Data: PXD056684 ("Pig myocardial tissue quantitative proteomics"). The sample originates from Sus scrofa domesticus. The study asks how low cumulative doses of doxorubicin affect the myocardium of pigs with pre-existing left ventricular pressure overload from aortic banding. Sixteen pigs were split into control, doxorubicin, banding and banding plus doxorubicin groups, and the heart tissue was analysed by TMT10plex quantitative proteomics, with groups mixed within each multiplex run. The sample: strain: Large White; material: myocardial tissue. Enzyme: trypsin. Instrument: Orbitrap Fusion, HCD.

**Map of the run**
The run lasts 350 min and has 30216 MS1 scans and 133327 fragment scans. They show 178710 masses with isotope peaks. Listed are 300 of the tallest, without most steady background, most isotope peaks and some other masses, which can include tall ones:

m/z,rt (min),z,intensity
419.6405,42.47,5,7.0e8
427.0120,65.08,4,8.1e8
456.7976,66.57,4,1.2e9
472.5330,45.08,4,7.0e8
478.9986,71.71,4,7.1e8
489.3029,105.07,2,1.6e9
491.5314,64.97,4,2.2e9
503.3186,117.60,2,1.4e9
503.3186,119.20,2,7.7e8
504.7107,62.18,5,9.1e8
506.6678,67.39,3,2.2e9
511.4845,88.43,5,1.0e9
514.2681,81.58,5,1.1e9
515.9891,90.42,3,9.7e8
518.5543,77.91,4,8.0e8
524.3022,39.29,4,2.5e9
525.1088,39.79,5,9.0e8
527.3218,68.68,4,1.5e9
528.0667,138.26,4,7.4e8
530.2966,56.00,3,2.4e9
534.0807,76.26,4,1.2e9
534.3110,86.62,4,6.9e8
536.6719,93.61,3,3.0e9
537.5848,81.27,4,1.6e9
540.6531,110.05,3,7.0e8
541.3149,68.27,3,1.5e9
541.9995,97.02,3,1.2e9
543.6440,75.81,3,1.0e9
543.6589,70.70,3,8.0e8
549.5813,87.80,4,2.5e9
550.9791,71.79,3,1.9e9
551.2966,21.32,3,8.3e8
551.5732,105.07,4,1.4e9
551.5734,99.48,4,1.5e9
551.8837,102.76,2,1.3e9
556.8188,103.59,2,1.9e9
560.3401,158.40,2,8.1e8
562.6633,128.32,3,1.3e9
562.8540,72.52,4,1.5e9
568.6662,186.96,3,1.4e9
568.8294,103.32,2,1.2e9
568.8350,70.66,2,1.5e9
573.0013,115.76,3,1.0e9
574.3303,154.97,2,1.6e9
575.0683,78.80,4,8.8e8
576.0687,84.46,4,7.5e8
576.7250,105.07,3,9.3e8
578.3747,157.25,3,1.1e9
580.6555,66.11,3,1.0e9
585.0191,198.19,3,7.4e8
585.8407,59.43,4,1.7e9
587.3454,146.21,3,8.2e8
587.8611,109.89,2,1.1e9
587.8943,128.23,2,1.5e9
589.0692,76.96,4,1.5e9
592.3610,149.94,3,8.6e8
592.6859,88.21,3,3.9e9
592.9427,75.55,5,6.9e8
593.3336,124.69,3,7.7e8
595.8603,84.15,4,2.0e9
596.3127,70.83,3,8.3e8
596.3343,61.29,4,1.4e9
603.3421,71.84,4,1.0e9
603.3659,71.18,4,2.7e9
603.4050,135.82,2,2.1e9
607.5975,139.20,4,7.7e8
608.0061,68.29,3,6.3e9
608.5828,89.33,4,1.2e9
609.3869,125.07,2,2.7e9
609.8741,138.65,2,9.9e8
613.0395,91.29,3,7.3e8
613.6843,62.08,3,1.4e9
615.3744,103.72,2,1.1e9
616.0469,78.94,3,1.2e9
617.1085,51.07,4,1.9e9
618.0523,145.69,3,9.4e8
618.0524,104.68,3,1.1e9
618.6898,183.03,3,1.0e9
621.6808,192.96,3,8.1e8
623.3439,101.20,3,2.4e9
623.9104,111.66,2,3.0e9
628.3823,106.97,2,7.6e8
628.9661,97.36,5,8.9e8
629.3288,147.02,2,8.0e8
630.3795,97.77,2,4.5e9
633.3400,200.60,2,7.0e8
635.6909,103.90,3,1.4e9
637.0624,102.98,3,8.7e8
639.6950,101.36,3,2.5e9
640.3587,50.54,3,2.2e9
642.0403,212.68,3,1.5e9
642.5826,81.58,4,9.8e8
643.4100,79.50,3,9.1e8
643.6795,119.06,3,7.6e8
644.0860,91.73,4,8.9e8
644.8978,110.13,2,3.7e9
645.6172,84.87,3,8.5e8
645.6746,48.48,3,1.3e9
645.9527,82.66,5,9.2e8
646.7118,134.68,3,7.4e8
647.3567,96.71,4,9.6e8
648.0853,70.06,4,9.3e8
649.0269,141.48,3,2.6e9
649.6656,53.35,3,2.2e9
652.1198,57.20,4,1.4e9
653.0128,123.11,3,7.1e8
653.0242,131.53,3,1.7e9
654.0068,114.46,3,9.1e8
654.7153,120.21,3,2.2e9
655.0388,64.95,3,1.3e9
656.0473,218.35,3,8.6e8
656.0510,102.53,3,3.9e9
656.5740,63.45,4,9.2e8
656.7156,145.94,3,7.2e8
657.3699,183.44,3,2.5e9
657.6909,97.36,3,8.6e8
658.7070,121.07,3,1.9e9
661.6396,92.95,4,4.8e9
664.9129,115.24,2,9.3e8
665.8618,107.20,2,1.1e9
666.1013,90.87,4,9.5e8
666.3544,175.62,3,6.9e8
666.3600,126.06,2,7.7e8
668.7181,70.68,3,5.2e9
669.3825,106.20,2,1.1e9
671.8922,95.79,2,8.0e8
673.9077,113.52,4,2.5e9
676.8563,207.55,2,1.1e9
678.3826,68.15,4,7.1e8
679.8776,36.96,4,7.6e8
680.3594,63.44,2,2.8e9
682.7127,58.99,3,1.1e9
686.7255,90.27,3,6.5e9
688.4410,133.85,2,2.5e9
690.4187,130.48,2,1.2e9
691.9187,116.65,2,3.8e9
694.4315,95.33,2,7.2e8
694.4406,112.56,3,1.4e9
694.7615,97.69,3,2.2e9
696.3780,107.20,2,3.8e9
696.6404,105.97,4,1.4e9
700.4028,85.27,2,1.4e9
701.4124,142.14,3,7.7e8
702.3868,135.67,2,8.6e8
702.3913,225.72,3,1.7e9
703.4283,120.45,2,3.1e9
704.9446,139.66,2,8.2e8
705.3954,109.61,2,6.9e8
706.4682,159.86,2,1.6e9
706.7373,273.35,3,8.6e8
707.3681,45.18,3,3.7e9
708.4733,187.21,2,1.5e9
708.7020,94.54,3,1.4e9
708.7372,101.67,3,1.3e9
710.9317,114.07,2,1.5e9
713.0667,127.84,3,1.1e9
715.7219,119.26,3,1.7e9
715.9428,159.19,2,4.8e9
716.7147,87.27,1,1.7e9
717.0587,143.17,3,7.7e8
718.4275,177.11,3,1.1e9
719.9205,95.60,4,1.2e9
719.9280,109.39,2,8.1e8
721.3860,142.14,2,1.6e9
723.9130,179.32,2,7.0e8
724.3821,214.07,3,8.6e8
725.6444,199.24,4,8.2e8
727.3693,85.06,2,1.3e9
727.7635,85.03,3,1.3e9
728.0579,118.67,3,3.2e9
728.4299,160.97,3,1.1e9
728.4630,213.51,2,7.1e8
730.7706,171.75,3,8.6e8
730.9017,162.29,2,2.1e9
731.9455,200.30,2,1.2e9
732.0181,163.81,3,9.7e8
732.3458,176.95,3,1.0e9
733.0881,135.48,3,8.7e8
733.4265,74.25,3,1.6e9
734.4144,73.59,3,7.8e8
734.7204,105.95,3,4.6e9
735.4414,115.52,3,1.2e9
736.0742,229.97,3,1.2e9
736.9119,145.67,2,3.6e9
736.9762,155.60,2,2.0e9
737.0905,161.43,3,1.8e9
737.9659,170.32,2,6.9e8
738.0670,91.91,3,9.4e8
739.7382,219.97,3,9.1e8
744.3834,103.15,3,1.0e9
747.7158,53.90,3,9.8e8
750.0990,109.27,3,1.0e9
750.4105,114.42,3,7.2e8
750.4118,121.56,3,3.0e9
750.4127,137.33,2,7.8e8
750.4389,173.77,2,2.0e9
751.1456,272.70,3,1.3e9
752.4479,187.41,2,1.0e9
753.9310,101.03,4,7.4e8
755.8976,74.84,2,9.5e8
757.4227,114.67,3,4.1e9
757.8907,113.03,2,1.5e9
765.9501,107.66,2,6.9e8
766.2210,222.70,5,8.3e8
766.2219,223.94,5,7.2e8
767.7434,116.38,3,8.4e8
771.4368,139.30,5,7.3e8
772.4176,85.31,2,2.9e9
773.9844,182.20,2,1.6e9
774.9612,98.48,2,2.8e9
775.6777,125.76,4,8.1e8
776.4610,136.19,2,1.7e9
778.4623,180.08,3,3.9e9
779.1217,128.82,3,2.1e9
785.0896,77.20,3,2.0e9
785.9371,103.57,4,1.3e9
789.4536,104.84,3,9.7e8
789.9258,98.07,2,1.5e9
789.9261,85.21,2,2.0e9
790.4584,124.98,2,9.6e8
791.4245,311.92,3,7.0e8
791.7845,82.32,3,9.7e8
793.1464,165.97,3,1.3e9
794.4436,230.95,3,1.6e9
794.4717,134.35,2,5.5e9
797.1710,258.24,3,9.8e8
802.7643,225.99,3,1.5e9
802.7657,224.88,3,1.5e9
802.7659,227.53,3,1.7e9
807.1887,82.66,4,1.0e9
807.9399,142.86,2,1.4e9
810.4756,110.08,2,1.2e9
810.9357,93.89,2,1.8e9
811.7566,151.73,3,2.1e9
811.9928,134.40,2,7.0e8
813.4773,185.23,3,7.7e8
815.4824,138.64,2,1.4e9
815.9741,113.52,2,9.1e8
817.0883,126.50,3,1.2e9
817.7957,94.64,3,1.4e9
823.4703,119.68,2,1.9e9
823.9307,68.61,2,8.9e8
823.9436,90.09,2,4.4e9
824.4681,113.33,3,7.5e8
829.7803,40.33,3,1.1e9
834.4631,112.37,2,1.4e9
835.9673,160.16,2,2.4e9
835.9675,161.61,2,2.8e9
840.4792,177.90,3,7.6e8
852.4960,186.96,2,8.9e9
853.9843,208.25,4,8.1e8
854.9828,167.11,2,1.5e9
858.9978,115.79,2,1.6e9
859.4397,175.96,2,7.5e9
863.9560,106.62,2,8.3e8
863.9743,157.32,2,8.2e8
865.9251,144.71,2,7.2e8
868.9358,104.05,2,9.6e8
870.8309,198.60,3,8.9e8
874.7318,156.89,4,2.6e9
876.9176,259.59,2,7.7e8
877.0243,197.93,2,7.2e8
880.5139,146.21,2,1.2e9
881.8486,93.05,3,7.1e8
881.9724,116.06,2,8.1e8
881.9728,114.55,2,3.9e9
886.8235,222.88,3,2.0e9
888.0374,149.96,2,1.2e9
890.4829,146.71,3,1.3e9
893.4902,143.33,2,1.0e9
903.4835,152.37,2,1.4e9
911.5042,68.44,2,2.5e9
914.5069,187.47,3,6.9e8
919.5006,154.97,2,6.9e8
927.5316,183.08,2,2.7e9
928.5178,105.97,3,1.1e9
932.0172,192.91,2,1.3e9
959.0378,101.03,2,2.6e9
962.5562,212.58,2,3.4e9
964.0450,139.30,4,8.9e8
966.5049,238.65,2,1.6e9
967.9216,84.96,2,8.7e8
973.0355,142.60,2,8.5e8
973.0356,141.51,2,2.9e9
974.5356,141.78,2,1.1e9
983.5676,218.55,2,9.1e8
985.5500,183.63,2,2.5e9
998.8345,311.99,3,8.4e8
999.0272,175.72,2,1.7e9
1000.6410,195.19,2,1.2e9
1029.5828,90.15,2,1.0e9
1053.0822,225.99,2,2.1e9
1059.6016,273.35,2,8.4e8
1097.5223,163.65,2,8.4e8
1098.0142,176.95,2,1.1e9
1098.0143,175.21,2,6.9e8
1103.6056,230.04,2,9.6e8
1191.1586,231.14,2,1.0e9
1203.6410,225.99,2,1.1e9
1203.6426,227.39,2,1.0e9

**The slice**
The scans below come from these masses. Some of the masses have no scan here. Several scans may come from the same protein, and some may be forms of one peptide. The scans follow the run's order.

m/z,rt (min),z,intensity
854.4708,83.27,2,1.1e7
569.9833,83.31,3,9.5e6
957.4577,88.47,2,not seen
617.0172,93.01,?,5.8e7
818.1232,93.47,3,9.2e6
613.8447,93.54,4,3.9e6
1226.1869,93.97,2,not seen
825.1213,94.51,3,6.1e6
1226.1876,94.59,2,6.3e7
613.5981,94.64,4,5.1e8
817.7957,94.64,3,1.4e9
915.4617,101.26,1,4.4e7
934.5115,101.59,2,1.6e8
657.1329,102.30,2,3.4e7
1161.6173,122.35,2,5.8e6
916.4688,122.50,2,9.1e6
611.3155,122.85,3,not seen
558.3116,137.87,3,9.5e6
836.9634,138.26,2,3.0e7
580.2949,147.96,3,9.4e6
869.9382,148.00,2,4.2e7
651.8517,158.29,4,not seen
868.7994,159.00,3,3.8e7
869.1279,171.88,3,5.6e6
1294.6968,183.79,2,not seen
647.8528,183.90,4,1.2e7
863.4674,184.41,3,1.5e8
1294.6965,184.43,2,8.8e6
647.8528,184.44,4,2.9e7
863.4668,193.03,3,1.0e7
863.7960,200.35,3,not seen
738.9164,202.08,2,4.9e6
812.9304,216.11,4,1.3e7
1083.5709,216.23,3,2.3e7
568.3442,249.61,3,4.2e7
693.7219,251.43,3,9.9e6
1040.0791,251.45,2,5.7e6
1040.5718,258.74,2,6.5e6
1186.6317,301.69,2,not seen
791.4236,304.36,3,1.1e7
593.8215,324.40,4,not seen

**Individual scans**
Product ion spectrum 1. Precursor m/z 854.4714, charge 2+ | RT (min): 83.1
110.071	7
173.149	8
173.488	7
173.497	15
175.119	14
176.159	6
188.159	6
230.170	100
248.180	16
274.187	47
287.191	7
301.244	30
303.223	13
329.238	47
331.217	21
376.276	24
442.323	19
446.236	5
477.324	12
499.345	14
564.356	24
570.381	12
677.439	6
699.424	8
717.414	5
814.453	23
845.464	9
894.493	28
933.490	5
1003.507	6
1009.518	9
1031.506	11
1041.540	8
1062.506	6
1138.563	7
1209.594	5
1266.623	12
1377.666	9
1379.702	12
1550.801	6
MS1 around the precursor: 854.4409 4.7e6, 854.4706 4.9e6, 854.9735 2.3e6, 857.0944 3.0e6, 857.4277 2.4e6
Leading candidate: [TMT6plex]-VLGAEDGC[Carbamidomethyl]ISTK[TMT6plex]
Probability: 99%
Protein: Troponin C, slow skeletal and cardiac muscles (TNNC1, P63317)
Assigned peaks: tag ion (230.170), a1 (301.244), b1 (329.238), y1 (376.276), b2 (442.323), y2 (477.324), b3 (499.345), y3 (564.356), b4 (570.381), y4 (677.439), b5 (699.424), b6 (814.453), precursor-H2O 2+ (845.464), y6 (894.493), a8 (1003.507), y7 (1009.518), b8 (1031.506), y8 (1138.563), y9 (1209.594), y10 (1266.623), y11 (1379.702)

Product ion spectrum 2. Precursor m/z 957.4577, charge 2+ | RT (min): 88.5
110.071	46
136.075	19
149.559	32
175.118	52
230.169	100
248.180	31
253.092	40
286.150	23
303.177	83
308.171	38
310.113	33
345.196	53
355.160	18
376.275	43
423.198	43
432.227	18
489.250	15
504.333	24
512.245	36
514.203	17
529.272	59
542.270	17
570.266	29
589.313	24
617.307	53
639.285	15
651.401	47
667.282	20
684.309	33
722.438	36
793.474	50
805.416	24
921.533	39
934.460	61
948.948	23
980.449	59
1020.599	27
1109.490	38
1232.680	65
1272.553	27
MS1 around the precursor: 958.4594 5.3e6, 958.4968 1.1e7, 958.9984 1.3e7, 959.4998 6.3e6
Leading candidate: [TMT6plex]-DSGQFTDEYLPEQR
Probability: 99%
Protein: Nidogen-2 (NID2, A0A8D1KR58)
Assigned peaks: immonium Y (136.075), y1 (175.118), tag ion (230.169), y2-NH3 (286.150), y2 (303.177), b1 (345.196), int PEQ (355.160), b2 (432.227), b3 (489.250), y4-NH3 (512.245), y4 (529.272), a4 (589.313), b4 (617.307), y6 (805.416), y7 (934.460), precursor-NH3 2+ (948.948), b7 (980.449), b8 (1109.490), b9 (1272.553)

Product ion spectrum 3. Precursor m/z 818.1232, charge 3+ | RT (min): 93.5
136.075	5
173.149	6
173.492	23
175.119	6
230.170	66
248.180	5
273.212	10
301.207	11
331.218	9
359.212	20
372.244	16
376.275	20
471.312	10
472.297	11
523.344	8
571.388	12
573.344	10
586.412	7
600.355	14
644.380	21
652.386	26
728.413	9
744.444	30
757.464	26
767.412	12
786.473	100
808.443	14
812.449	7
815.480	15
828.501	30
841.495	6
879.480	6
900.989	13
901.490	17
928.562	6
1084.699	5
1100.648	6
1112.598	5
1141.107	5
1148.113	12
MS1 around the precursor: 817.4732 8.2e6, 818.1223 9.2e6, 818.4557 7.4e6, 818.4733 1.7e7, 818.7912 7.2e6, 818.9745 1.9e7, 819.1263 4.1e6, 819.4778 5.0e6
Leading candidate: [TMT6plex]-AAVEQLTEEQK[TMT6plex]N[Deamidated]EFK[TMT6plex]
Probability: 99%
Protein: Troponin C, slow skeletal and cardiac muscles (TNNC1, P63317)
Assigned peaks: tag ion (230.170), a1 (273.212), b1 (301.207), b2 (372.244), y1 (376.275), b3 (471.312), y2 (523.344), b4 (600.355), y3 (652.386), b5 (728.413), y4 (767.412), precursor-NH3 3+ (812.449), b6 (841.495), b12 2+ (900.989), b12 2+ M+1 (901.490)

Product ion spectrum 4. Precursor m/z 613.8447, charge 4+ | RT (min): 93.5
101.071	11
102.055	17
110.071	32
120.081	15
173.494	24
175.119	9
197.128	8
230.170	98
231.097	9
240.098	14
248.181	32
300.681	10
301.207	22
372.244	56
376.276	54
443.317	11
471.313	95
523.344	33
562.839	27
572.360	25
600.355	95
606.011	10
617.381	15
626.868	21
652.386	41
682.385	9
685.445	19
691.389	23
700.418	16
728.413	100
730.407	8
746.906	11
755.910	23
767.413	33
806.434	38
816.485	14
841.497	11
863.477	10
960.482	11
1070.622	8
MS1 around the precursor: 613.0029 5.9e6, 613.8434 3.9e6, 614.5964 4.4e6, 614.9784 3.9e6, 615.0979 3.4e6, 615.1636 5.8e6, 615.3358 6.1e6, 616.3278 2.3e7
Same neutral mass as scan 3, in a different charge state and at about the same time. Shared peaks include that scan's b3, b4, b5, b6, y1, y2, y3 and y4.
Leading candidate: [TMT6plex]-AAVEQLTEEQK[TMT6plex]N[Deamidated]EFK[TMT6plex]
Probability: 99%
Protein: Troponin C, slow skeletal and cardiac muscles (TNNC1, P63317)
Assigned peaks: immonium Q (101.071), immonium E (102.055), immonium F (120.081), tag ion (230.170), int TE (231.097), b1 (301.207), b2 (372.244), y1 (376.276), a3 (443.317), b3 (471.313), y2 (523.344), y5 2+ (562.839), a4 (572.360), b4 (600.355), y6 2+ (626.868), y3 (652.386), y7-H2O 2+ (682.385), y7 2+ (691.389), a5 (700.418), b5 (728.413), y8-H2O 2+ (746.906), y8 2+ (755.910), y4 (767.413), y9 2+ (806.434), b6 (841.497)

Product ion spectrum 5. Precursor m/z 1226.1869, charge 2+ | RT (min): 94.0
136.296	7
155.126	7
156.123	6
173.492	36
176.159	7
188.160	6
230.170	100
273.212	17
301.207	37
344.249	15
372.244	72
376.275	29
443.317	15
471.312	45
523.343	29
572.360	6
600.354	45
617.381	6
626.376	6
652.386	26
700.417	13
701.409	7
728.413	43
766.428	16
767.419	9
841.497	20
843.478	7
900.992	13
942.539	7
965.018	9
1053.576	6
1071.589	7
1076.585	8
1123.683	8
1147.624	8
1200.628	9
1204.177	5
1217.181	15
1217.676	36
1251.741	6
Against scan 3, the neutral mass is about 0.99 Da lighter. Recurring here: scan 3's b2, b3, b4, b5, b6, y1, y2 and y3. Moved by the same mass: scan 3's y4 to 766.428.
Leading candidate: [TMT6plex]-AAVEQLTEEQK[TMT6plex]NEFK[TMT6plex]
Probability: 99%
Protein: Troponin C, slow skeletal and cardiac muscles (TNNC1, P63317)
Assigned peaks: tag ion (230.170), a1 (273.212), b1 (301.207), a2 (344.249), b2 (372.244), y1 (376.275), a3 (443.317), b3 (471.312), y2 (523.343), a4 (572.360), b4 (600.354), y3 (652.386), a5 (700.417), b5 (728.413), y4 (766.428), b6 (841.497), b11 2+ (843.478), b7 (942.539), b13 2+ (965.018), b8-H2O (1053.576), b8 (1071.589), y5 (1123.683), b9 (1200.628), precursor-H2O 2+ (1217.181), precursor-NH3 2+ (1217.676), y6 (1251.741)

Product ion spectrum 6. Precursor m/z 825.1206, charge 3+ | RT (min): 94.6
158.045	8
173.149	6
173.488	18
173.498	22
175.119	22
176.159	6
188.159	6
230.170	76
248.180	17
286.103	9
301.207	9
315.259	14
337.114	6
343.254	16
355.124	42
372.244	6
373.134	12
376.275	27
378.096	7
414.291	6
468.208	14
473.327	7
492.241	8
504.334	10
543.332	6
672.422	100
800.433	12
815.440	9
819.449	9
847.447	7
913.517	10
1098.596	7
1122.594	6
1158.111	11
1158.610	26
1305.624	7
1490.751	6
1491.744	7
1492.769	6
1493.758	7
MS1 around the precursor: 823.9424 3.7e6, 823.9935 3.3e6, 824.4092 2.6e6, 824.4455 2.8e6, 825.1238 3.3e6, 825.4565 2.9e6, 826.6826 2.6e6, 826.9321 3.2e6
Leading candidate: [TMT6plex]-AAVEQLTEEQK[TMT6plex]NEFK[TMT6plex] plus a sodium ion in place of a proton (+21.982 Da), site not determined
Probability: 30%
Close rivals: [TMT6plex]-LADRLSADDLNSLIAHAHRR 25%
More than one sequence is compatible with the scan.
Protein: Troponin C, slow skeletal and cardiac muscles (TNNC1, P63317), if the peptide is right
Assigned peaks for the first candidate: tag ion (230.170), b1 (301.207), b2 (372.244), y1 (376.275), precursor-NH3 3+ (819.449)

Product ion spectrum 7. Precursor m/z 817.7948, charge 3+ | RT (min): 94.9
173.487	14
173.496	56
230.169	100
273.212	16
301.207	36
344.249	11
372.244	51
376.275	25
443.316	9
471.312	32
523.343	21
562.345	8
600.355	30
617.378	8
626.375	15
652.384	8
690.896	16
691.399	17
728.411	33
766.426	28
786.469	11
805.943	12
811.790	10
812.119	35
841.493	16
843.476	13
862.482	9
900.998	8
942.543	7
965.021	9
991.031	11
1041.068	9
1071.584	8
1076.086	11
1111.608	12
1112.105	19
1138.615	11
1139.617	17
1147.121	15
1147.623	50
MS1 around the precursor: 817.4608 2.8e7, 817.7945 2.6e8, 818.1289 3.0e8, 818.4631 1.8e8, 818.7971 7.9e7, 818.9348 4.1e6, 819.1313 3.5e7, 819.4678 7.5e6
The same neutral mass as scan 5, in a different charge state. Shared peaks include scan 5's b7, b8, b11 2+, b13 2+, y1, y2, y3 and y4.
Leading candidate: [TMT6plex]-AAVEQLTEEQK[TMT6plex]NEFK[TMT6plex]
Probability: 99%
Protein: Troponin C, slow skeletal and cardiac muscles (TNNC1, P63317)
Assigned peaks: tag ion (230.169), a1 (273.212), b1 (301.207), a2 (344.249), b2 (372.244), y1 (376.275), a3 (443.316), b3 (471.312), y2 (523.343), y5 2+ (562.345), b4 (600.355), y6 2+ (626.375), y3 (652.384), y7 2+ (690.896), y7 2+ M+1 (691.399), b5 (728.411), y4 (766.426), y9 2+ (805.943), precursor-H2O 3+ (811.790), precursor-NH3 3+ (812.119), b6 (841.493), b11 2+ (843.476), y10 2+ (862.482), b7 (942.543), b13 2+ (965.021), y12 2+ (991.031), b8 (1071.584), y14 2+ (1076.086)

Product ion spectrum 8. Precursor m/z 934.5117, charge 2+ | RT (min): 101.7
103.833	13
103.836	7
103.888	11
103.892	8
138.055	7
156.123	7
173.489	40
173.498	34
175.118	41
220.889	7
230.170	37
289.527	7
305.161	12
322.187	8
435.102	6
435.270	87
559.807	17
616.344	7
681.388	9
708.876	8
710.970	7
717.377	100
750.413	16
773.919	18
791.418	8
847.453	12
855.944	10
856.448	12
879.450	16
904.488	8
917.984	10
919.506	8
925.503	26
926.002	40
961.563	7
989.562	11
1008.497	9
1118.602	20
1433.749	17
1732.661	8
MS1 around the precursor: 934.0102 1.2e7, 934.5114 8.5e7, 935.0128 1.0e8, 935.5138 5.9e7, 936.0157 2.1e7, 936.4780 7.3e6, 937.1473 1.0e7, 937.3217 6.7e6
Leading candidate: [TMT6plex]-GK[TMT6plex]SEEELSDLFR
Probability: 99%
Protein: Troponin C, slow skeletal and cardiac muscles (TNNC1, P63317)
Assigned peaks: y1 (175.118), tag ion (230.170), y2-NH3 (305.161), y2 (322.187), y3 (435.270), b6 2+ (559.807), b7 2+ (616.344), b9 2+ (717.377), y6 (750.413), b10 2+ (773.919), y11 2+ (791.418), b11 2+ (847.453), y7 (879.450), precursor-H2O 2+ (925.503), precursor-NH3 2+ (926.002), a5 (961.563), b5 (989.562), y8 (1008.497), b6 (1118.602), b9 (1433.749)

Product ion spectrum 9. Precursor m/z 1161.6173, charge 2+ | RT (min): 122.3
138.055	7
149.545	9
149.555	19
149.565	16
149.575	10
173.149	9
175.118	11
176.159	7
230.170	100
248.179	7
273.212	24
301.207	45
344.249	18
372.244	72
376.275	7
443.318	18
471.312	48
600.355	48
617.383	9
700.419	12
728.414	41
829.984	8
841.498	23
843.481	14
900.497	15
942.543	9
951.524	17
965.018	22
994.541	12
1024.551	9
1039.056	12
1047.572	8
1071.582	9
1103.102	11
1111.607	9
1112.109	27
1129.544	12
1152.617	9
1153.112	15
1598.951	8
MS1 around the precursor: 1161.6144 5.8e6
Relative to scan 5, the neutral mass is about 129.14 Da lighter. Shared peaks include that scan's b2, b3, b4, b5, b6, b7, b8 and y1. Shifted by that mass: that scan's y5 to 994.541.
Leading candidate: [TMT6plex]-AAVEQLTEEQK[Succinyl]NEFK[TMT6plex]
Probability: 90%
Protein: Troponin C, slow skeletal and cardiac muscles (TNNC1, P63317)
Assigned peaks: tag ion (230.170), a1 (273.212), b1 (301.207), a2 (344.249), b2 (372.244), y1 (376.275), a3 (443.318), b3 (471.312), b4 (600.355), a5 (700.419), b5 (728.414), b6 (841.498), b7 (942.543), y5 (994.541), b8 (1071.582), precursor-H2O 2+ (1152.617), precursor-H2O 2+ M+1 (1153.112)

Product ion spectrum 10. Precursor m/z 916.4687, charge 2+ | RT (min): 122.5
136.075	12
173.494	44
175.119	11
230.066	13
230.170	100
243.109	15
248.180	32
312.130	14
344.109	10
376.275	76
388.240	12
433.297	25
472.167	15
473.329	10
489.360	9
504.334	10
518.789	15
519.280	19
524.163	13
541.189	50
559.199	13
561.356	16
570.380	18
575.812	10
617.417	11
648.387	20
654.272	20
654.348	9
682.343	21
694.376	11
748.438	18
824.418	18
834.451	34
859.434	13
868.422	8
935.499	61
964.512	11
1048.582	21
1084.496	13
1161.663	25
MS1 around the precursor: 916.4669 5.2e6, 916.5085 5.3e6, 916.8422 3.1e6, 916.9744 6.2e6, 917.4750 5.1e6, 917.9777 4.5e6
Leading candidate: [TMT6plex]-GTMYWTDSGLDK[TMT6plex]
Probability: 99%
Protein: Nidogen-2 (NID2, A0A8D1KR58)
Assigned peaks: immonium Y (136.075), tag ion (230.170), y1 (376.275), b2 (388.240), b3 (519.280), a4 (654.348), b4 (682.343), y5 (748.438), b5 (868.422), y7 (964.512), b7 (1084.496)

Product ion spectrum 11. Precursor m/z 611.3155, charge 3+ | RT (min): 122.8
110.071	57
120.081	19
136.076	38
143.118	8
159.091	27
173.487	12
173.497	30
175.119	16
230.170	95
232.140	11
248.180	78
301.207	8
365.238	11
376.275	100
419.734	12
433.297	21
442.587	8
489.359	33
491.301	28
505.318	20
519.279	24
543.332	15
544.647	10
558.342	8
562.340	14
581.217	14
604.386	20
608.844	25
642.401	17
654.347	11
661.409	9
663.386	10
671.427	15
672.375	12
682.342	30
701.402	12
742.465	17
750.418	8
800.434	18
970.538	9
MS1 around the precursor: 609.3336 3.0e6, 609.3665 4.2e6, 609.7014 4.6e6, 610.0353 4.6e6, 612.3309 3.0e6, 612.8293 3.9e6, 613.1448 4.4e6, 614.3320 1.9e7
The same neutral mass as scan 10, at another charge and at about the same time. Shared peaks include that scan's b3, b4 and y1.
Leading candidate: [TMT6plex]-GTMYWTDSGLDK[TMT6plex]
Probability: 99%
Protein: Nidogen-2 (NID2, A0A8D1KR58)
Assigned peaks: immonium Y (136.076), immonium W (159.091), tag ion (230.170), y1 (376.275), y2 (491.301), b3 (519.279), y3 (604.386), a4 (654.347), y4 (661.409), b4 (682.342)

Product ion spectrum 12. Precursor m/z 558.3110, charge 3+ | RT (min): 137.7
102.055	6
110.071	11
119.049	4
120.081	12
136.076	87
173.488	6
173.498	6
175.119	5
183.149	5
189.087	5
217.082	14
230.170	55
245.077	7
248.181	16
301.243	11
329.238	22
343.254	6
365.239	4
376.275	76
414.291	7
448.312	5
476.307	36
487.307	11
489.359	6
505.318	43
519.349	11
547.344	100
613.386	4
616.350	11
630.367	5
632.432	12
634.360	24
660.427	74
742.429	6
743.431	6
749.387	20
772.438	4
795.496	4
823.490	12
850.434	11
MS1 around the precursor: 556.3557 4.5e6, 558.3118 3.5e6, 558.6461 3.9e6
Leading candidate: [TMT6plex]-VFALYTDEEK[TMT6plex]
Probability: 99%
Protein: Nidogen-2 (NID2, A0A8D1KR58)
Assigned peaks: immonium E (102.055), immonium F (120.081), immonium Y (136.076), int TD-CO (189.087), int TD (217.082), tag ion (230.170), int DE (245.077), a1 (301.243), b1 (329.238), y1 (376.275), a2 (448.312), b2 (476.307), y2-H2O (487.307), y2 (505.318), a3 (519.349), b3 (547.344), y3-H2O (616.350), a4 (632.432), y3 (634.360), b4 (660.427), y4 (749.387), a5 (795.496), b5 (823.490), y5 (850.434)

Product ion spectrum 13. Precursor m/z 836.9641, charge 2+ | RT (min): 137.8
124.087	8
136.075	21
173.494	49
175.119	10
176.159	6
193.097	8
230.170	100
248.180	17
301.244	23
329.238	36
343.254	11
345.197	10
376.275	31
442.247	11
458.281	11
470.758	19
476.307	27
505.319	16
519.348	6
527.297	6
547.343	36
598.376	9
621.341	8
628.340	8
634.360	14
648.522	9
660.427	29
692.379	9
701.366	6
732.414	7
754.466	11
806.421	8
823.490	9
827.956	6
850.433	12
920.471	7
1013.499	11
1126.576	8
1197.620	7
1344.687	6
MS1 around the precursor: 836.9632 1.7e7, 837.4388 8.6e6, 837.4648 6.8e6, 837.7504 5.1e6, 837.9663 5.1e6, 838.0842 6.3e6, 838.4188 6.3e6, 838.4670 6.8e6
The same neutral mass as scan 12, in a different charge state and at about the same time. The peaks in common include scan 12's b2, b3, b4, b5, y1, y2, y3 and y5.
Leading candidate: [TMT6plex]-VFALYTDEEK[TMT6plex]
Probability: 99%
Protein: Nidogen-2 (NID2, A0A8D1KR58)
Assigned peaks: immonium Y (136.075), tag ion (230.170), a1 (301.244), b1 (329.238), y1 (376.275), b2 (476.307), y2 (505.319), a3 (519.348), b3 (547.343), y3 (634.360), b4 (660.427), b5 (823.490), precursor-H2O 2+ (827.956), y5 (850.433), y6 (1013.499), y7 (1126.576), y8 (1197.620), y9 (1344.687)

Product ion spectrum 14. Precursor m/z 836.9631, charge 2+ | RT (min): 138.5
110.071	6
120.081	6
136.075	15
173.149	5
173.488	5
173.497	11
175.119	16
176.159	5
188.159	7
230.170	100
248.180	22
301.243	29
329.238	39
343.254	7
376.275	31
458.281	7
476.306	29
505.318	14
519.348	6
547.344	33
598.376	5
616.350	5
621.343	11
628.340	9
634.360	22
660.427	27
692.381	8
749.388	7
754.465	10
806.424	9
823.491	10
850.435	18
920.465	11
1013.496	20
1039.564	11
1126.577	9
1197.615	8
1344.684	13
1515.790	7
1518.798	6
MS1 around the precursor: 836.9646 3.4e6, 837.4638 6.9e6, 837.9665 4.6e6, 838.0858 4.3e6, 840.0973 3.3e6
The same neutral mass as scan 12, in a different charge state. The peaks in common include that scan's b3, b4, b5, y1, y2, y3, y4 and y5.
Leading candidate: [TMT6plex]-VFALYTDEEK[TMT6plex]
Probability: 99%
Protein: Nidogen-2 (NID2, A0A8D1KR58)
Assigned peaks: immonium F (120.081), immonium Y (136.075), tag ion (230.170), a1 (301.243), b1 (329.238), y1 (376.275), b2 (476.306), y2 (505.318), a3 (519.348), b3 (547.344), y3-H2O (616.350), y3 (634.360), b4 (660.427), y4 (749.388), b5 (823.491), y5 (850.435), y6 (1013.496), b7 (1039.564), y7 (1126.577), y8 (1197.615), y9 (1344.684)

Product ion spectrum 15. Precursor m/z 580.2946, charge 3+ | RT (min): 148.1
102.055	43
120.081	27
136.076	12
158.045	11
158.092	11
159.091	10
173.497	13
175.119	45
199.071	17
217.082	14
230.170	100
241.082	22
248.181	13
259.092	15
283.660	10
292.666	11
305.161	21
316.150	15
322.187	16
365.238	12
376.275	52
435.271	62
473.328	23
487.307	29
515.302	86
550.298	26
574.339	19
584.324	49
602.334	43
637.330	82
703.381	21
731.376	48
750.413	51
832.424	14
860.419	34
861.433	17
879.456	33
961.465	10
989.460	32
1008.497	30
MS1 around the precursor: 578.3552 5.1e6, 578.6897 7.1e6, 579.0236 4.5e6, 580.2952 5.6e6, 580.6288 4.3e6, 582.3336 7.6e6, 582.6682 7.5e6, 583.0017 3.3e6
Compared with scan 8, this peptide measures about 129.15 Da lighter. Recurring here: that scan's y1, y2, y3, y6, y7 and y8. Moved by the same mass: that scan's b5 to 860.419, b6 to 989.460.
Leading candidate: [TMT6plex]-GK[Succinyl]SEEELSDLFR
Probability: 90%
Protein: Troponin C, slow skeletal and cardiac muscles (TNNC1, P63317)
Assigned peaks: immonium E (102.055), immonium F (120.081), y1-NH3 (158.092), y1 (175.119), int SE-H2O (199.071), int SE (217.082), tag ion (230.170), int EE-H2O (241.082), int EE (259.092), b3-H2O 2+ (292.666), y2-NH3 (305.161), int K[Succinyl]S (316.150), y2 (322.187), y3 (435.271), a2 (487.307), b2 (515.302), y4 (550.298), a3 (574.339), b3-H2O (584.324), b3 (602.334), y5 (637.330), a4 (703.381), b4 (731.376), y6 (750.413), a5 (832.424), b5 (860.419), y7 (879.456), a6 (961.465), b6 (989.460), y8 (1008.497)

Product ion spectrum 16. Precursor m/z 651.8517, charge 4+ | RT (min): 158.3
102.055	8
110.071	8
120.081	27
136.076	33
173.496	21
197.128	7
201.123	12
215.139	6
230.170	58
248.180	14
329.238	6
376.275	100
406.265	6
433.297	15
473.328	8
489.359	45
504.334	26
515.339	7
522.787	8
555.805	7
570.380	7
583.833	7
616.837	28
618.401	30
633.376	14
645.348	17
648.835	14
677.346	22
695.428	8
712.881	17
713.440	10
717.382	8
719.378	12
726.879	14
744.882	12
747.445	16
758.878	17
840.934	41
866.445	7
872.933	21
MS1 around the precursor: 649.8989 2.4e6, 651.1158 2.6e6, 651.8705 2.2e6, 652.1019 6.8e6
Leading candidate: [TMT6plex]-M[Oxidation]FDK[TMT6plex]NADGYIDLEELK[TMT6plex]
Probability: 99%
Protein: Troponin C, slow skeletal and cardiac muscles (TNNC1, P63317)
Assigned peaks: immonium E (102.055), immonium F (120.081), immonium Y (136.076), tag ion (230.170), y1 (376.275), y2 (489.359), b5 2+ (555.805), y3 (618.401), b7 2+ (648.835), b8 2+ (677.346), y4 (747.445), b9 2+ (758.878), b11 2+ (872.933)
Probably co-isolated: [TMT6plex]-VVSPTISSPVC[Carbamidomethyl]QEQLIEAGK[TMT6plex], charge 4, m/z 650.87; its peaks: y2 (433.297), y3 (504.334), b3 (515.339), y4 (633.376), b5 (713.440)

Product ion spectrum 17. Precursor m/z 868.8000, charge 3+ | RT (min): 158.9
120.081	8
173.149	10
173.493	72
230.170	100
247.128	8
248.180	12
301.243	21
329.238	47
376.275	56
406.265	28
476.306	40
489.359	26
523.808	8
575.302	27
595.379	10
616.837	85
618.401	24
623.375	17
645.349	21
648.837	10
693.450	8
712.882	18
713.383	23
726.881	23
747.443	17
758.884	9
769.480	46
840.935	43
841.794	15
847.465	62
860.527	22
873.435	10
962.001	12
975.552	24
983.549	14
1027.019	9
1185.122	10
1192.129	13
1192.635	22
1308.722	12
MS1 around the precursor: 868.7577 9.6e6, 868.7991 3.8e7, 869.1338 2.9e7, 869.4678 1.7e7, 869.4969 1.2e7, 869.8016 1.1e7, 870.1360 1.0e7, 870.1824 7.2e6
Same neutral mass as scan 16, in a different charge state. Recurring here: scan 16's b7 2+, b9 2+, y1, y2, y3 and y4.
Leading candidate: [TMT6plex]-M[Oxidation]FDK[TMT6plex]NADGYIDLEELK[TMT6plex]
Probability: 99%
Protein: Troponin C, slow skeletal and cardiac muscles (TNNC1, P63317)
Assigned peaks: immonium F (120.081), tag ion (230.170), y1 (376.275), y2 (489.359), b3-CH4SO (575.302), y3 (618.401), b7 2+ (648.837), y4 (747.443), b9 2+ (758.884), precursor-CH4SO 3+ (847.465), y5 (860.527), y6 (975.552), y13 2+ (983.549), y9 (1308.722)

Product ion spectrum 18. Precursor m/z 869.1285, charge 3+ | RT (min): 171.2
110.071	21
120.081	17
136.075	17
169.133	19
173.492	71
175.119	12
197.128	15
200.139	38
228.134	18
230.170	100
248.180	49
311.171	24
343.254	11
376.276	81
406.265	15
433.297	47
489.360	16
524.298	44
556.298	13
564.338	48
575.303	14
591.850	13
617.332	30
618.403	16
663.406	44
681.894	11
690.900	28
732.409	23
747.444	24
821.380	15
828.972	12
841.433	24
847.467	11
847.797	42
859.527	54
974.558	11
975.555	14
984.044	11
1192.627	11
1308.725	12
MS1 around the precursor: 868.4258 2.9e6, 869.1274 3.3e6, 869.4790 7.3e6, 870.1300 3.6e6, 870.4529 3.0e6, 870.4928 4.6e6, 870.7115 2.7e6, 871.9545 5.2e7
Against scan 17, this peptide measures about 0.99 Da heavier. The peaks in common include scan 17's y1, y2, y3, y4, y6 and y9. Shifted by that mass, divided by the ion's charge: that scan's y13 2+ to 984.044.
Leading candidate: [TMT6plex]-M[Oxidation]FDK[TMT6plex]N[Deamidated]ADGYIDLEELK[TMT6plex]
Probability: 98%
Protein: Troponin C, slow skeletal and cardiac muscles (TNNC1, P63317)
Assigned peaks: immonium F (120.081), immonium Y (136.075), tag ion (230.170), y1 (376.276), y2 (489.360), b5 2+ (556.298), b3-CH4SO (575.303), y3 (618.403), y4 (747.444), precursor-CH4SO 3+ (847.797), y6 (975.555), y13 2+ (984.044), y9 (1308.725)

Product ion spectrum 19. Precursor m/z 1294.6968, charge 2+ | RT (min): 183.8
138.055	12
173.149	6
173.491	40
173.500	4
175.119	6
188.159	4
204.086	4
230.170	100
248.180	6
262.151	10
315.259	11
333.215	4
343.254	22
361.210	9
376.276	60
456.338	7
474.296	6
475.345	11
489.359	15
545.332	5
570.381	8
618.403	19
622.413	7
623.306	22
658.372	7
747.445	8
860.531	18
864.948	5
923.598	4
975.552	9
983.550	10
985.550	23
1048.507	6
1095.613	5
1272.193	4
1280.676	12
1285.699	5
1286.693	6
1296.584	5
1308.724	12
Against scan 16, this peptide measures about 16.00 Da lighter. The peaks in common include scan 16's y1, y2, y3 and y4.
Leading candidate: [TMT6plex]-MFDK[TMT6plex]NADGYIDLEELK[TMT6plex]
Probability: 99%
Protein: Troponin C, slow skeletal and cardiac muscles (TNNC1, P63317)
Assigned peaks: tag ion (230.170), a1 (333.215), b1 (361.210), y1 (376.276), y2 (489.359), y3 (618.403), b3 (623.306), int DK[TMT6plex]NA (658.372), y4 (747.445), y5 (860.531), y6 (975.552), y13 2+ (983.550), b7 (1280.676), precursor-H2O 2+ (1285.699), y9 (1308.724)

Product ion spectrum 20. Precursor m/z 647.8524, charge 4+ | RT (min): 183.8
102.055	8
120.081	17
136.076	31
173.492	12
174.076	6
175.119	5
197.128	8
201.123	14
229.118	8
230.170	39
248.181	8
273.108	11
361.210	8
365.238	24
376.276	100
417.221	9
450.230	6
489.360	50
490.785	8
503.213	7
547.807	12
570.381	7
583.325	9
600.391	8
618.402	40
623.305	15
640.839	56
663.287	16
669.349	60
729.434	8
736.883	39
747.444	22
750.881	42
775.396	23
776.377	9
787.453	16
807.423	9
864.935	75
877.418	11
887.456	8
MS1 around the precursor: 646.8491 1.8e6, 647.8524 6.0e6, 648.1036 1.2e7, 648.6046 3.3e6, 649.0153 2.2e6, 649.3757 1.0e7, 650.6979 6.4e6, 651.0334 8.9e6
Same neutral mass as scan 19, at another charge and at about the same time. The peaks in common include scan 19's b1, b3, y1, y2, y3 and y4.
Leading candidate: [TMT6plex]-MFDK[TMT6plex]NADGYIDLEELK[TMT6plex]
Probability: 99%
Protein: Troponin C, slow skeletal and cardiac muscles (TNNC1, P63317)
Assigned peaks: immonium E (102.055), immonium F (120.081), immonium Y (136.076), int ID-CO (201.123), int ID (229.118), tag ion (230.170), b1 (361.210), y1 (376.276), y2 (489.360), b4 2+ (490.785), b5 2+ (547.807), b6 2+ (583.325), y3-H2O (600.391), y3 (618.402), b3 (623.305), b7 2+ (640.839), b8 2+ (669.349), y4-H2O (729.434), y4 (747.444), b9 2+ (750.881), b10 2+ (807.423), b11 2+ (864.935)

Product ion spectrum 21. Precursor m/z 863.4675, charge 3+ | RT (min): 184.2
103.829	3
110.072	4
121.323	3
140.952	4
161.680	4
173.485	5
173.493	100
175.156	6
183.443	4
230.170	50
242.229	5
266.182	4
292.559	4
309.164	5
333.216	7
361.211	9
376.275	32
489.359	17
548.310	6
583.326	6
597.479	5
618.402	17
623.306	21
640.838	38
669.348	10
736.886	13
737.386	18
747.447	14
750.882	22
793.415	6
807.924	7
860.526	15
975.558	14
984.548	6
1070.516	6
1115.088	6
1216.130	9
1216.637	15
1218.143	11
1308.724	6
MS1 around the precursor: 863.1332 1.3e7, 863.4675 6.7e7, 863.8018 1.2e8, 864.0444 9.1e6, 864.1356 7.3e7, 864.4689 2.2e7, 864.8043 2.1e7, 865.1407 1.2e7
Same neutral mass as scan 20, in a different charge state and at about the same time. Recurring here: scan 20's b6 2+, b7 2+, b8 2+, b9 2+, y1, y2, y3 and y4.
Leading candidate: [TMT6plex]-MFDK[TMT6plex]NADGYIDLEELK[TMT6plex]
Probability: 99%
Protein: Troponin C, slow skeletal and cardiac muscles (TNNC1, P63317)
Assigned peaks: tag ion (230.170), a1 (333.216), b1 (361.211), y1 (376.275), y2 (489.359), b6 2+ (583.326), y3 (618.402), b3 (623.306), b7 2+ (640.838), b8 2+ (669.348), y4 (747.447), b9 2+ (750.882), y5 (860.526), y6 (975.558), y9 (1308.724)

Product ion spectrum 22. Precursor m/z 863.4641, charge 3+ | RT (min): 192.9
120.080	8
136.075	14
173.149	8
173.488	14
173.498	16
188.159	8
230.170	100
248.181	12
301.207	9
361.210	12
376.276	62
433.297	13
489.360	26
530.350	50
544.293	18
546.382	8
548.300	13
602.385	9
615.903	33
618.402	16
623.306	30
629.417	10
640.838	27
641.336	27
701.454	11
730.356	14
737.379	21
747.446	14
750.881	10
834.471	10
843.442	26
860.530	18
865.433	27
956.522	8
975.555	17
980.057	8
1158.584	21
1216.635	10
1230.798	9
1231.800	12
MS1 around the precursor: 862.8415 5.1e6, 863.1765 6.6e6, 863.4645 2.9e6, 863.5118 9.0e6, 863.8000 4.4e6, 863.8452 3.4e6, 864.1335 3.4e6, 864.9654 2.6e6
The same neutral mass as scan 19, at another charge, but 9 min later. Shared peaks include scan 19's b1, b3, y1, y2, y3, y4, y5 and y6.
Leading candidate: [TMT6plex]-MFDK[TMT6plex]NADGYIDLEELK[TMT6plex]
Probability: 99%
Protein: Troponin C, slow skeletal and cardiac muscles (TNNC1, P63317)
Assigned peaks: immonium F (120.080), immonium Y (136.075), tag ion (230.170), b1 (361.210), y1 (376.276), y2 (489.360), y3 (618.402), b3 (623.306), b7 2+ (640.838), b7 2+ M+1 (641.336), y4 (747.446), b9 2+ (750.881), y5 (860.530), y6 (975.555)
Probably co-isolated: [TMT6plex]-AQDEGLLSDVVPFK[TMT6plex]VPGK[TMT6plex], charge 3, m/z 862.84; its peaks: y2 (433.297), y3 (530.350), b3 (544.293), y4 (629.417), b5 (730.356), b6 (843.442), b7 (956.522), b9 (1158.584), y7 (1230.798)

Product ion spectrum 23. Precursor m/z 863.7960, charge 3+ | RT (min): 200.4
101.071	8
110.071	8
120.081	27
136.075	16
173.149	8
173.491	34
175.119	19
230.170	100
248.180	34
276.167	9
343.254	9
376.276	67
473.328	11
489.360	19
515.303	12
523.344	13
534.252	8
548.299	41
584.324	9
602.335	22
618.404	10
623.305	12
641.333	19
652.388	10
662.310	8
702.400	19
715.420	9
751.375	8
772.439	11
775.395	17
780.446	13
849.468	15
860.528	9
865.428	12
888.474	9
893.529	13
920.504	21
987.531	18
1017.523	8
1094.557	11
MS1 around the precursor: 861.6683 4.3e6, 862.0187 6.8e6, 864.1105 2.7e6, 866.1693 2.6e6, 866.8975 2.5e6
Compared with scan 21, the neutral mass is about 0.99 Da heavier. Shared peaks include scan 21's b3, y1, y2, y3 and y5. Shifted by that mass, divided by the ion's charge: scan 21's b7 2+ to 641.333, b9 2+ to 751.375.
Leading candidate: [TMT6plex]-MFDK[TMT6plex]N[Deamidated]ADGYIDLEELK[TMT6plex]
Probability: 99%
Protein: Troponin C, slow skeletal and cardiac muscles (TNNC1, P63317)
Assigned peaks: immonium F (120.081), immonium Y (136.075), tag ion (230.170), y1 (376.276), y2 (489.360), b5 2+ (548.299), y3 (618.404), b3 (623.305), b7 2+ (641.333), b9 2+ (751.375), y5 (860.528), b11 2+ (865.428)

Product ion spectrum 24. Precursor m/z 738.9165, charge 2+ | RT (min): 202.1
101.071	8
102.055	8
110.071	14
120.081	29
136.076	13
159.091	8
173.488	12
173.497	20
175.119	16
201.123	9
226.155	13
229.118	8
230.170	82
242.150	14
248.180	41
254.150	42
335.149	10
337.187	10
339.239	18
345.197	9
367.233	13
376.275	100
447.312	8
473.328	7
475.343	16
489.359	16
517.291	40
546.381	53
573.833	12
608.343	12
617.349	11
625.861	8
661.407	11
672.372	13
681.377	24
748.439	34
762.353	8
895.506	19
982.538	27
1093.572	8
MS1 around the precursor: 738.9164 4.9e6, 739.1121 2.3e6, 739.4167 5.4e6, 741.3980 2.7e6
Leading candidate: [TMT6plex]-HGGTFSDLGK[TMT6plex]
Probability: 85%
Close rivals: [TMT6plex]-HGGTFSDGLK[TMT6plex] 5%
Two adjacent residues could be the other way round.
Protein: Transmembrane protein 199 (TMEM199, A0A8D1WXM4)
Assigned peaks for the first candidate: immonium H (110.071), immonium F (120.081), tag ion (230.170), y1 (376.275), y3 (546.381), y4 (661.407), y5 (748.439), y6 (895.506), y9-NH3 (1093.572)

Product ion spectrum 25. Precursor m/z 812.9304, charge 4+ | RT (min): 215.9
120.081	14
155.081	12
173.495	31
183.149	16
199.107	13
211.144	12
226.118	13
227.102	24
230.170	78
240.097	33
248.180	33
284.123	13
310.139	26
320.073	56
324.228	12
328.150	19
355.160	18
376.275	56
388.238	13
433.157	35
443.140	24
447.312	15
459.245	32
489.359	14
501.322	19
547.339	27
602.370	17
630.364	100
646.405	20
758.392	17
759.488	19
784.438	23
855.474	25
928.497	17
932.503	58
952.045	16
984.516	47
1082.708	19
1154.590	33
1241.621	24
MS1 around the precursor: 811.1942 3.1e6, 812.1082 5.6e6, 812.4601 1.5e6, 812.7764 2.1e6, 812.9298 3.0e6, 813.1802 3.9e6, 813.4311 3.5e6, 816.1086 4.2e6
Leading candidate: [TMT6plex]-ASLEPGAEPETIVNSGLISPEGLAIDHFR
Probability: 90%
Protein: Nidogen-2 (NID2, A0A8D1KR58)
Assigned peaks: immonium F (120.081), int PGA (226.118), tag ion (230.170), int EPG (284.123), int PET-H2O (310.139), int PET (328.150), int EPGA (355.160), b2 (388.238), y3 (459.245), b3 (501.322), a4 (602.370), b4 (630.364), y6 (758.392), b6 (784.438), b7 (855.474), y8 (928.497), b8 (984.516), y10 (1154.590), y11 (1241.621)

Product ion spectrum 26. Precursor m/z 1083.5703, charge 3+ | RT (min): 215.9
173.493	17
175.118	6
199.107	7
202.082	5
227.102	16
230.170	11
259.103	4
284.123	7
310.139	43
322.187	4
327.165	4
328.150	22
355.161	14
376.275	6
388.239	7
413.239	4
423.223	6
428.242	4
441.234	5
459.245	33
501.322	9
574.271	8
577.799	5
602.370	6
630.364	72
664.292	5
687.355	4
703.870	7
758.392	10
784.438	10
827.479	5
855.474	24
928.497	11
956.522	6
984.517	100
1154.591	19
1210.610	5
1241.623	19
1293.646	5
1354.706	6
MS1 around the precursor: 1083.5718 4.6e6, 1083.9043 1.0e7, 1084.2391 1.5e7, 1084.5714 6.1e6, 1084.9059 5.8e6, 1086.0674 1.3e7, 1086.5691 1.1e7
Same neutral mass as scan 25, at another charge and at about the same time. Recurring here: that scan's b6, b7, b8, y3, y6, y8, y10 and y11.
Leading candidate: [TMT6plex]-ASLEPGAEPETIVNSGLISPEGLAIDHFR
Probability: 99%
Protein: Nidogen-2 (NID2, A0A8D1KR58)
Assigned peaks: y1 (175.118), int EP-CO (199.107), int NS (202.082), int EP (227.102), tag ion (230.170), int NSG (259.103), int EPG (284.123), int PET-H2O (310.139), y2 (322.187), int PET (328.150), int EPGA (355.161), b2 (388.239), int LAID (413.239), y3-H2O (441.234), y3 (459.245), b3 (501.322), y4 (574.271), y10 2+ (577.799), a4 (602.370), b4 (630.364), y5 (687.355), y6 (758.392), b6 (784.438), a7 (827.479), b7 (855.474), y8 (928.497), a8 (956.522), b8 (984.517), y10 (1154.591), b10 (1210.610), y11 (1241.623), b11-H2O (1293.646), y12 (1354.706)

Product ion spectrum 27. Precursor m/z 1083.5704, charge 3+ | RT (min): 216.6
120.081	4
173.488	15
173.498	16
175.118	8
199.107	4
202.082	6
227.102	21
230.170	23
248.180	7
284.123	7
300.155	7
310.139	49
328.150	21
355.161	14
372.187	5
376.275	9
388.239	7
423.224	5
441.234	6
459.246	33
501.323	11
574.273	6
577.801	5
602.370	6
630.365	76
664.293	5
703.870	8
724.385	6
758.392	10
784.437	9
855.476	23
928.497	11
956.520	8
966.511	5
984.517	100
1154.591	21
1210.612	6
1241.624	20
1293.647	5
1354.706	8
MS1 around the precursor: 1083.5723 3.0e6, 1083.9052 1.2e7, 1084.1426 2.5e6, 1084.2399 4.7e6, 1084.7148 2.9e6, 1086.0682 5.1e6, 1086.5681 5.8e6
The same precursor as scan 26. The peaks in common include scan 26's y3, y4, y6, y8, y10, y10 2+, y11 and y12.
Leading candidate: [TMT6plex]-ASLEPGAEPETIVNSGLISPEGLAIDHFR
Probability: 99%
Protein: Nidogen-2 (NID2, A0A8D1KR58)
Assigned peaks: immonium F (120.081), y1 (175.118), int EP-CO (199.107), int NS (202.082), int EP (227.102), tag ion (230.170), int EPG (284.123), int EGL (300.155), int PET-H2O (310.139), int PET (328.150), int EPGA (355.161), int NSGL (372.187), b2 (388.239), y3-H2O (441.234), y3 (459.246), b3 (501.323), y4 (574.273), y10 2+ (577.801), a4 (602.370), b4 (630.365), y6 (758.392), b6 (784.437), b7 (855.476), y8 (928.497), a8 (956.520), b8-H2O (966.511), b8 (984.517), y10 (1154.591), b10 (1210.612), y11 (1241.624), b11-H2O (1293.647), y12 (1354.706)

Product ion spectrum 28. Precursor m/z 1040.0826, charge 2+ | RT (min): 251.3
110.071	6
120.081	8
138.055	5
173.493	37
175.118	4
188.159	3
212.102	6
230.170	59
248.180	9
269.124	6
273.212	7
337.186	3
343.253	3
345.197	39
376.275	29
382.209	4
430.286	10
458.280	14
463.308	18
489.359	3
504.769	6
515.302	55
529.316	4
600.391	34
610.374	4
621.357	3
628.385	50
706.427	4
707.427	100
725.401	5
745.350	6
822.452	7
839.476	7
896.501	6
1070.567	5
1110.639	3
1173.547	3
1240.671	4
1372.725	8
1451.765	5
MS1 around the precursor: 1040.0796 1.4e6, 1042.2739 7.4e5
Leading candidate: [TMT6plex]-DIGLPNGLTFDPFSK[TMT6plex]
Probability: 99%
Protein: Nidogen-2 (NID2, A0A8D1KR58)
Assigned peaks: immonium F (120.081), int PN (212.102), tag ion (230.170), int PNG (269.124), b1 (345.197), y1 (376.275), int GLPN (382.209), a2 (430.286), b2 (458.280), y2 (463.308), b3 (515.302), a4 (600.391), y3 (610.374), b4 (628.385), y4 (707.427), y5 (822.452), b6 (839.476), b7 (896.501), y7 (1070.567), b9 (1110.639), y9 (1240.671), b11 (1372.725), y11 (1451.765)

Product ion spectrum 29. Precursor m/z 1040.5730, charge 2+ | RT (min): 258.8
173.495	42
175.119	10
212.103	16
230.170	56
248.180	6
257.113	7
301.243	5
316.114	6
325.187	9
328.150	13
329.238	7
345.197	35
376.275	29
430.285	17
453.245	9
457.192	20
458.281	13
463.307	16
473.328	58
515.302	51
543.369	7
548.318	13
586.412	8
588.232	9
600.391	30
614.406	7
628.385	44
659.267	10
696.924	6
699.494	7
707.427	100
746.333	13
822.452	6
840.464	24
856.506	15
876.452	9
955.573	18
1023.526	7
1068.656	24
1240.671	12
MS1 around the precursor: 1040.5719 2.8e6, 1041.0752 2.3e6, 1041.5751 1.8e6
Compared with scan 28, the neutral mass is about 0.98 Da heavier. Recurring here: that scan's b2, b3, b4, y1, y2, y4, y5 and y9. Shifted by that mass: scan 28's b6 to 840.464.
Leading candidate: [TMT6plex]-DIGLPN[Deamidated]GLTFDPFSK[TMT6plex]
Probability: 98%
Protein: Nidogen-2 (NID2, A0A8D1KR58)
Assigned peaks: tag ion (230.170), b1 (345.197), y1 (376.275), a2 (430.285), b2 (458.281), y2 (463.307), b3 (515.302), a4 (600.391), b4 (628.385), y4 (707.427), y5 (822.452), b6 (840.464), y9 (1240.671)

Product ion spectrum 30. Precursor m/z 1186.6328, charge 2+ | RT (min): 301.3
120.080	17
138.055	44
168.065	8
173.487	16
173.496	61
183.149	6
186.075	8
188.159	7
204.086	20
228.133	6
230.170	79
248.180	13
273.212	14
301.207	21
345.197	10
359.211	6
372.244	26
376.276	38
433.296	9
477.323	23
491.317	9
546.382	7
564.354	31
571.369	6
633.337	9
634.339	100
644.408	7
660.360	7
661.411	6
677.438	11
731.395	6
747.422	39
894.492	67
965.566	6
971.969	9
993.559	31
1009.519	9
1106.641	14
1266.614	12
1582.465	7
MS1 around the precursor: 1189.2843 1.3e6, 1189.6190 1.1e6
Relative to scan 1, the neutral mass is about 664.32 Da heavier. Shared peaks include scan 1's y1, y2, y3, y4, y7 and y10. Moved by the same mass: that scan's b1 to 993.559 (b7 here), b2 to 1106.641 (b8 here).
Leading candidate: [TMT6plex]-AAFDIFVLGAEDGC[Carbamidomethyl]ISTK[TMT6plex]
Probability: 99%
Protein: Troponin C, slow skeletal and cardiac muscles (TNNC1, P63317)
Assigned peaks: immonium F (120.080), tag ion (230.170), a1 (273.212), b1 (301.207), b2 (372.244), y1 (376.276), y2 (477.323), a3 (491.317), y3 (564.354), b4 (634.339), y4 (677.438), b5 (747.422), b6 (894.492), a7 (965.566), b7 (993.559), y7 (1009.519), b8 (1106.641), y10 (1266.614)

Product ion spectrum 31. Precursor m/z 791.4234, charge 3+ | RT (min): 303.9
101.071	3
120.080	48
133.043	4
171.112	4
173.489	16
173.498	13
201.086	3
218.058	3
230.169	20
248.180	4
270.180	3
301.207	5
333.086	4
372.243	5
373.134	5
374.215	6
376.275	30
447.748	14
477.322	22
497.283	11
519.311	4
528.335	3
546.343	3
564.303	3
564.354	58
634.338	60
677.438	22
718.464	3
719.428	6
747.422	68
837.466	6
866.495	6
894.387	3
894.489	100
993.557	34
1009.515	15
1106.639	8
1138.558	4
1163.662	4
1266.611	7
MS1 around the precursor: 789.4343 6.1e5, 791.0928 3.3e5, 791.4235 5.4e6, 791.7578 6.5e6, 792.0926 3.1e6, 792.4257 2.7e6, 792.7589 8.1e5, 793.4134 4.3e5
The same neutral mass as scan 30, at another charge, but 3 min later. Shared peaks include that scan's b7, b8, y1, y2, y3, y4, y7 and y10.
Leading candidate: [TMT6plex]-AAFDIFVLGAEDGC[Carbamidomethyl]ISTK[TMT6plex]
Probability: 99%
Protein: Troponin C, slow skeletal and cardiac muscles (TNNC1, P63317)
Assigned peaks: immonium F (120.080), immonium C(cam) (133.043), int LG (171.112), int AE (201.086), int GC[Carbamidomethyl] (218.058), tag ion (230.169), int VLG (270.180), b1 (301.207), int DGC[Carbamidomethyl] (333.086), b2 (372.243), int GAED (373.134), y1 (376.275), y6 2+ (447.748), y2 (477.322), b3 (519.311), y3-H2O (546.343), y3 (564.354), b4 (634.338), y4 (677.438), a5 (719.428), b5 (747.422), y5 (837.466), a6 (866.495), b6 (894.489), b7 (993.557), y7 (1009.515), b8 (1106.639), y8 (1138.558), b9 (1163.662), y10 (1266.611)

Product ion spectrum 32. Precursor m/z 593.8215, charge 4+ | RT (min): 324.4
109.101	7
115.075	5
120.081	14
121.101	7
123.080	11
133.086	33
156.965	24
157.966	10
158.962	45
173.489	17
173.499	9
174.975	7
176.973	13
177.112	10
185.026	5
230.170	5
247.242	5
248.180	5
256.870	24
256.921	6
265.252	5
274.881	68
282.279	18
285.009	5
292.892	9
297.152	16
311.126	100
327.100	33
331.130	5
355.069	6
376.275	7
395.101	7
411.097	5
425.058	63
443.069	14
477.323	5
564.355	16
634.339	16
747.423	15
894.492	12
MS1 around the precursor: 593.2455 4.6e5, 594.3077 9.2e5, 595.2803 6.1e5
The same neutral mass as scan 30, in a different charge state, but 23 min later. The peaks in common include scan 30's b4, b5, b6, y1, y2 and y3.
Leading candidate: [TMT6plex]-AAFDIFVLGAEDGC[Carbamidomethyl]ISTK[TMT6plex]
Probability: 90%
Protein: Troponin C, slow skeletal and cardiac muscles (TNNC1, P63317)
Assigned peaks: immonium F (120.081), tag ion (230.170), y1 (376.275), y2 (477.323), y3 (564.355), b4 (634.339), b5 (747.423), b6 (894.492)

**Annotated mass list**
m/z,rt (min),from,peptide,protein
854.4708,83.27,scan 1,[TMT6plex]-VLGAEDGC[Carbamidomethyl]ISTK[TMT6plex],TNNC1
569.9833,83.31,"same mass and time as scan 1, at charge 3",[TMT6plex]-VLGAEDGC[Carbamidomethyl]ISTK[TMT6plex],TNNC1
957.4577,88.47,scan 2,[TMT6plex]-DSGQFTDEYLPEQR,NID2
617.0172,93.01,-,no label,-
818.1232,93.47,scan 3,[TMT6plex]-AAVEQLTEEQK[TMT6plex]N[Deamidated]EFK[TMT6plex],TNNC1
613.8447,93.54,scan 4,[TMT6plex]-AAVEQLTEEQK[TMT6plex]N[Deamidated]EFK[TMT6plex],TNNC1
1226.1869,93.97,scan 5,[TMT6plex]-AAVEQLTEEQK[TMT6plex]NEFK[TMT6plex],TNNC1
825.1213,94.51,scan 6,[TMT6plex]-AAVEQLTEEQK[TMT6plex]NEFK[TMT6plex] + a sodium ion in place of a proton (+21.982 Da) (site open) (only a guess),"TNNC1, if the peptide is right"
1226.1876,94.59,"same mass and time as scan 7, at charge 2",[TMT6plex]-AAVEQLTEEQK[TMT6plex]NEFK[TMT6plex],TNNC1
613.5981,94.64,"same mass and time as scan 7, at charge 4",[TMT6plex]-AAVEQLTEEQK[TMT6plex]NEFK[TMT6plex],TNNC1
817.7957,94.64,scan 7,[TMT6plex]-AAVEQLTEEQK[TMT6plex]NEFK[TMT6plex],TNNC1
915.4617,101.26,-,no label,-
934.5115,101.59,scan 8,[TMT6plex]-GK[TMT6plex]SEEELSDLFR,TNNC1
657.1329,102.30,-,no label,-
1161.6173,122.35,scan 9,[TMT6plex]-AAVEQLTEEQK[Succinyl]NEFK[TMT6plex],TNNC1
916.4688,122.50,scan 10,[TMT6plex]-GTMYWTDSGLDK[TMT6plex],NID2
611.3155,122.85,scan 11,[TMT6plex]-GTMYWTDSGLDK[TMT6plex],NID2
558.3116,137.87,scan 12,[TMT6plex]-VFALYTDEEK[TMT6plex],NID2
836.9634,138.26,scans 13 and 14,[TMT6plex]-VFALYTDEEK[TMT6plex],NID2
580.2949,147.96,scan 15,[TMT6plex]-GK[Succinyl]SEEELSDLFR,TNNC1
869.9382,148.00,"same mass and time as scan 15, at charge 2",[TMT6plex]-GK[Succinyl]SEEELSDLFR,TNNC1
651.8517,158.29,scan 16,[TMT6plex]-M[Oxidation]FDK[TMT6plex]NADGYIDLEELK[TMT6plex],TNNC1
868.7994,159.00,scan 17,[TMT6plex]-M[Oxidation]FDK[TMT6plex]NADGYIDLEELK[TMT6plex],TNNC1
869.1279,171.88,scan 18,[TMT6plex]-M[Oxidation]FDK[TMT6plex]N[Deamidated]ADGYIDLEELK[TMT6plex],TNNC1
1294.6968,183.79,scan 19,[TMT6plex]-MFDK[TMT6plex]NADGYIDLEELK[TMT6plex],TNNC1
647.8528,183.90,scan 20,[TMT6plex]-MFDK[TMT6plex]NADGYIDLEELK[TMT6plex],TNNC1
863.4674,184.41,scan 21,[TMT6plex]-MFDK[TMT6plex]NADGYIDLEELK[TMT6plex],TNNC1
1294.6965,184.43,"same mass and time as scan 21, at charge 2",[TMT6plex]-MFDK[TMT6plex]NADGYIDLEELK[TMT6plex],TNNC1
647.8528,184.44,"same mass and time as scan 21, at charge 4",[TMT6plex]-MFDK[TMT6plex]NADGYIDLEELK[TMT6plex],TNNC1
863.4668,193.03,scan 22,[TMT6plex]-MFDK[TMT6plex]NADGYIDLEELK[TMT6plex],TNNC1
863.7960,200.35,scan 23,[TMT6plex]-MFDK[TMT6plex]N[Deamidated]ADGYIDLEELK[TMT6plex],TNNC1
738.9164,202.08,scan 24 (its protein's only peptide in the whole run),[TMT6plex]-HGGTFSDLGK[TMT6plex],TMEM199 (rests on one peptide)
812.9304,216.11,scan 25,[TMT6plex]-ASLEPGAEPETIVNSGLISPEGLAIDHFR,NID2
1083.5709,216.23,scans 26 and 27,[TMT6plex]-ASLEPGAEPETIVNSGLISPEGLAIDHFR,NID2
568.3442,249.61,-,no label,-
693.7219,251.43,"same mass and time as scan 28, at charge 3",[TMT6plex]-DIGLPNGLTFDPFSK[TMT6plex],NID2
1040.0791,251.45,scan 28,[TMT6plex]-DIGLPNGLTFDPFSK[TMT6plex],NID2
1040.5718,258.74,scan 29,[TMT6plex]-DIGLPN[Deamidated]GLTFDPFSK[TMT6plex],NID2
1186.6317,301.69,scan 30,[TMT6plex]-AAFDIFVLGAEDGC[Carbamidomethyl]ISTK[TMT6plex],TNNC1
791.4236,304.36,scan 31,[TMT6plex]-AAFDIFVLGAEDGC[Carbamidomethyl]ISTK[TMT6plex],TNNC1
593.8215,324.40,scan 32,[TMT6plex]-AAFDIFVLGAEDGC[Carbamidomethyl]ISTK[TMT6plex],TNNC1

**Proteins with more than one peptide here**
- Scans 1, 3, 4, 5, 7, 8, 9, 15, 16, 17, 18, 19, 20, 21, 22, 23, 30, 31 and 32: 5 peptides of Troponin C, slow skeletal and cardiac muscles (TNNC1, P63317). These scans cover residues 7-39 and 91-118 of its 161 residues. Scan 6 may belong here too.
- Scans 2, 10, 11, 12, 13, 14, 25, 26, 27, 28 and 29: 5 peptides of Nidogen-2 (NID2, A0A8D1KR58). These scans cover residues 746-755, 1185-1225, 1288-1302 and 1360-1373 of its 1391 residues.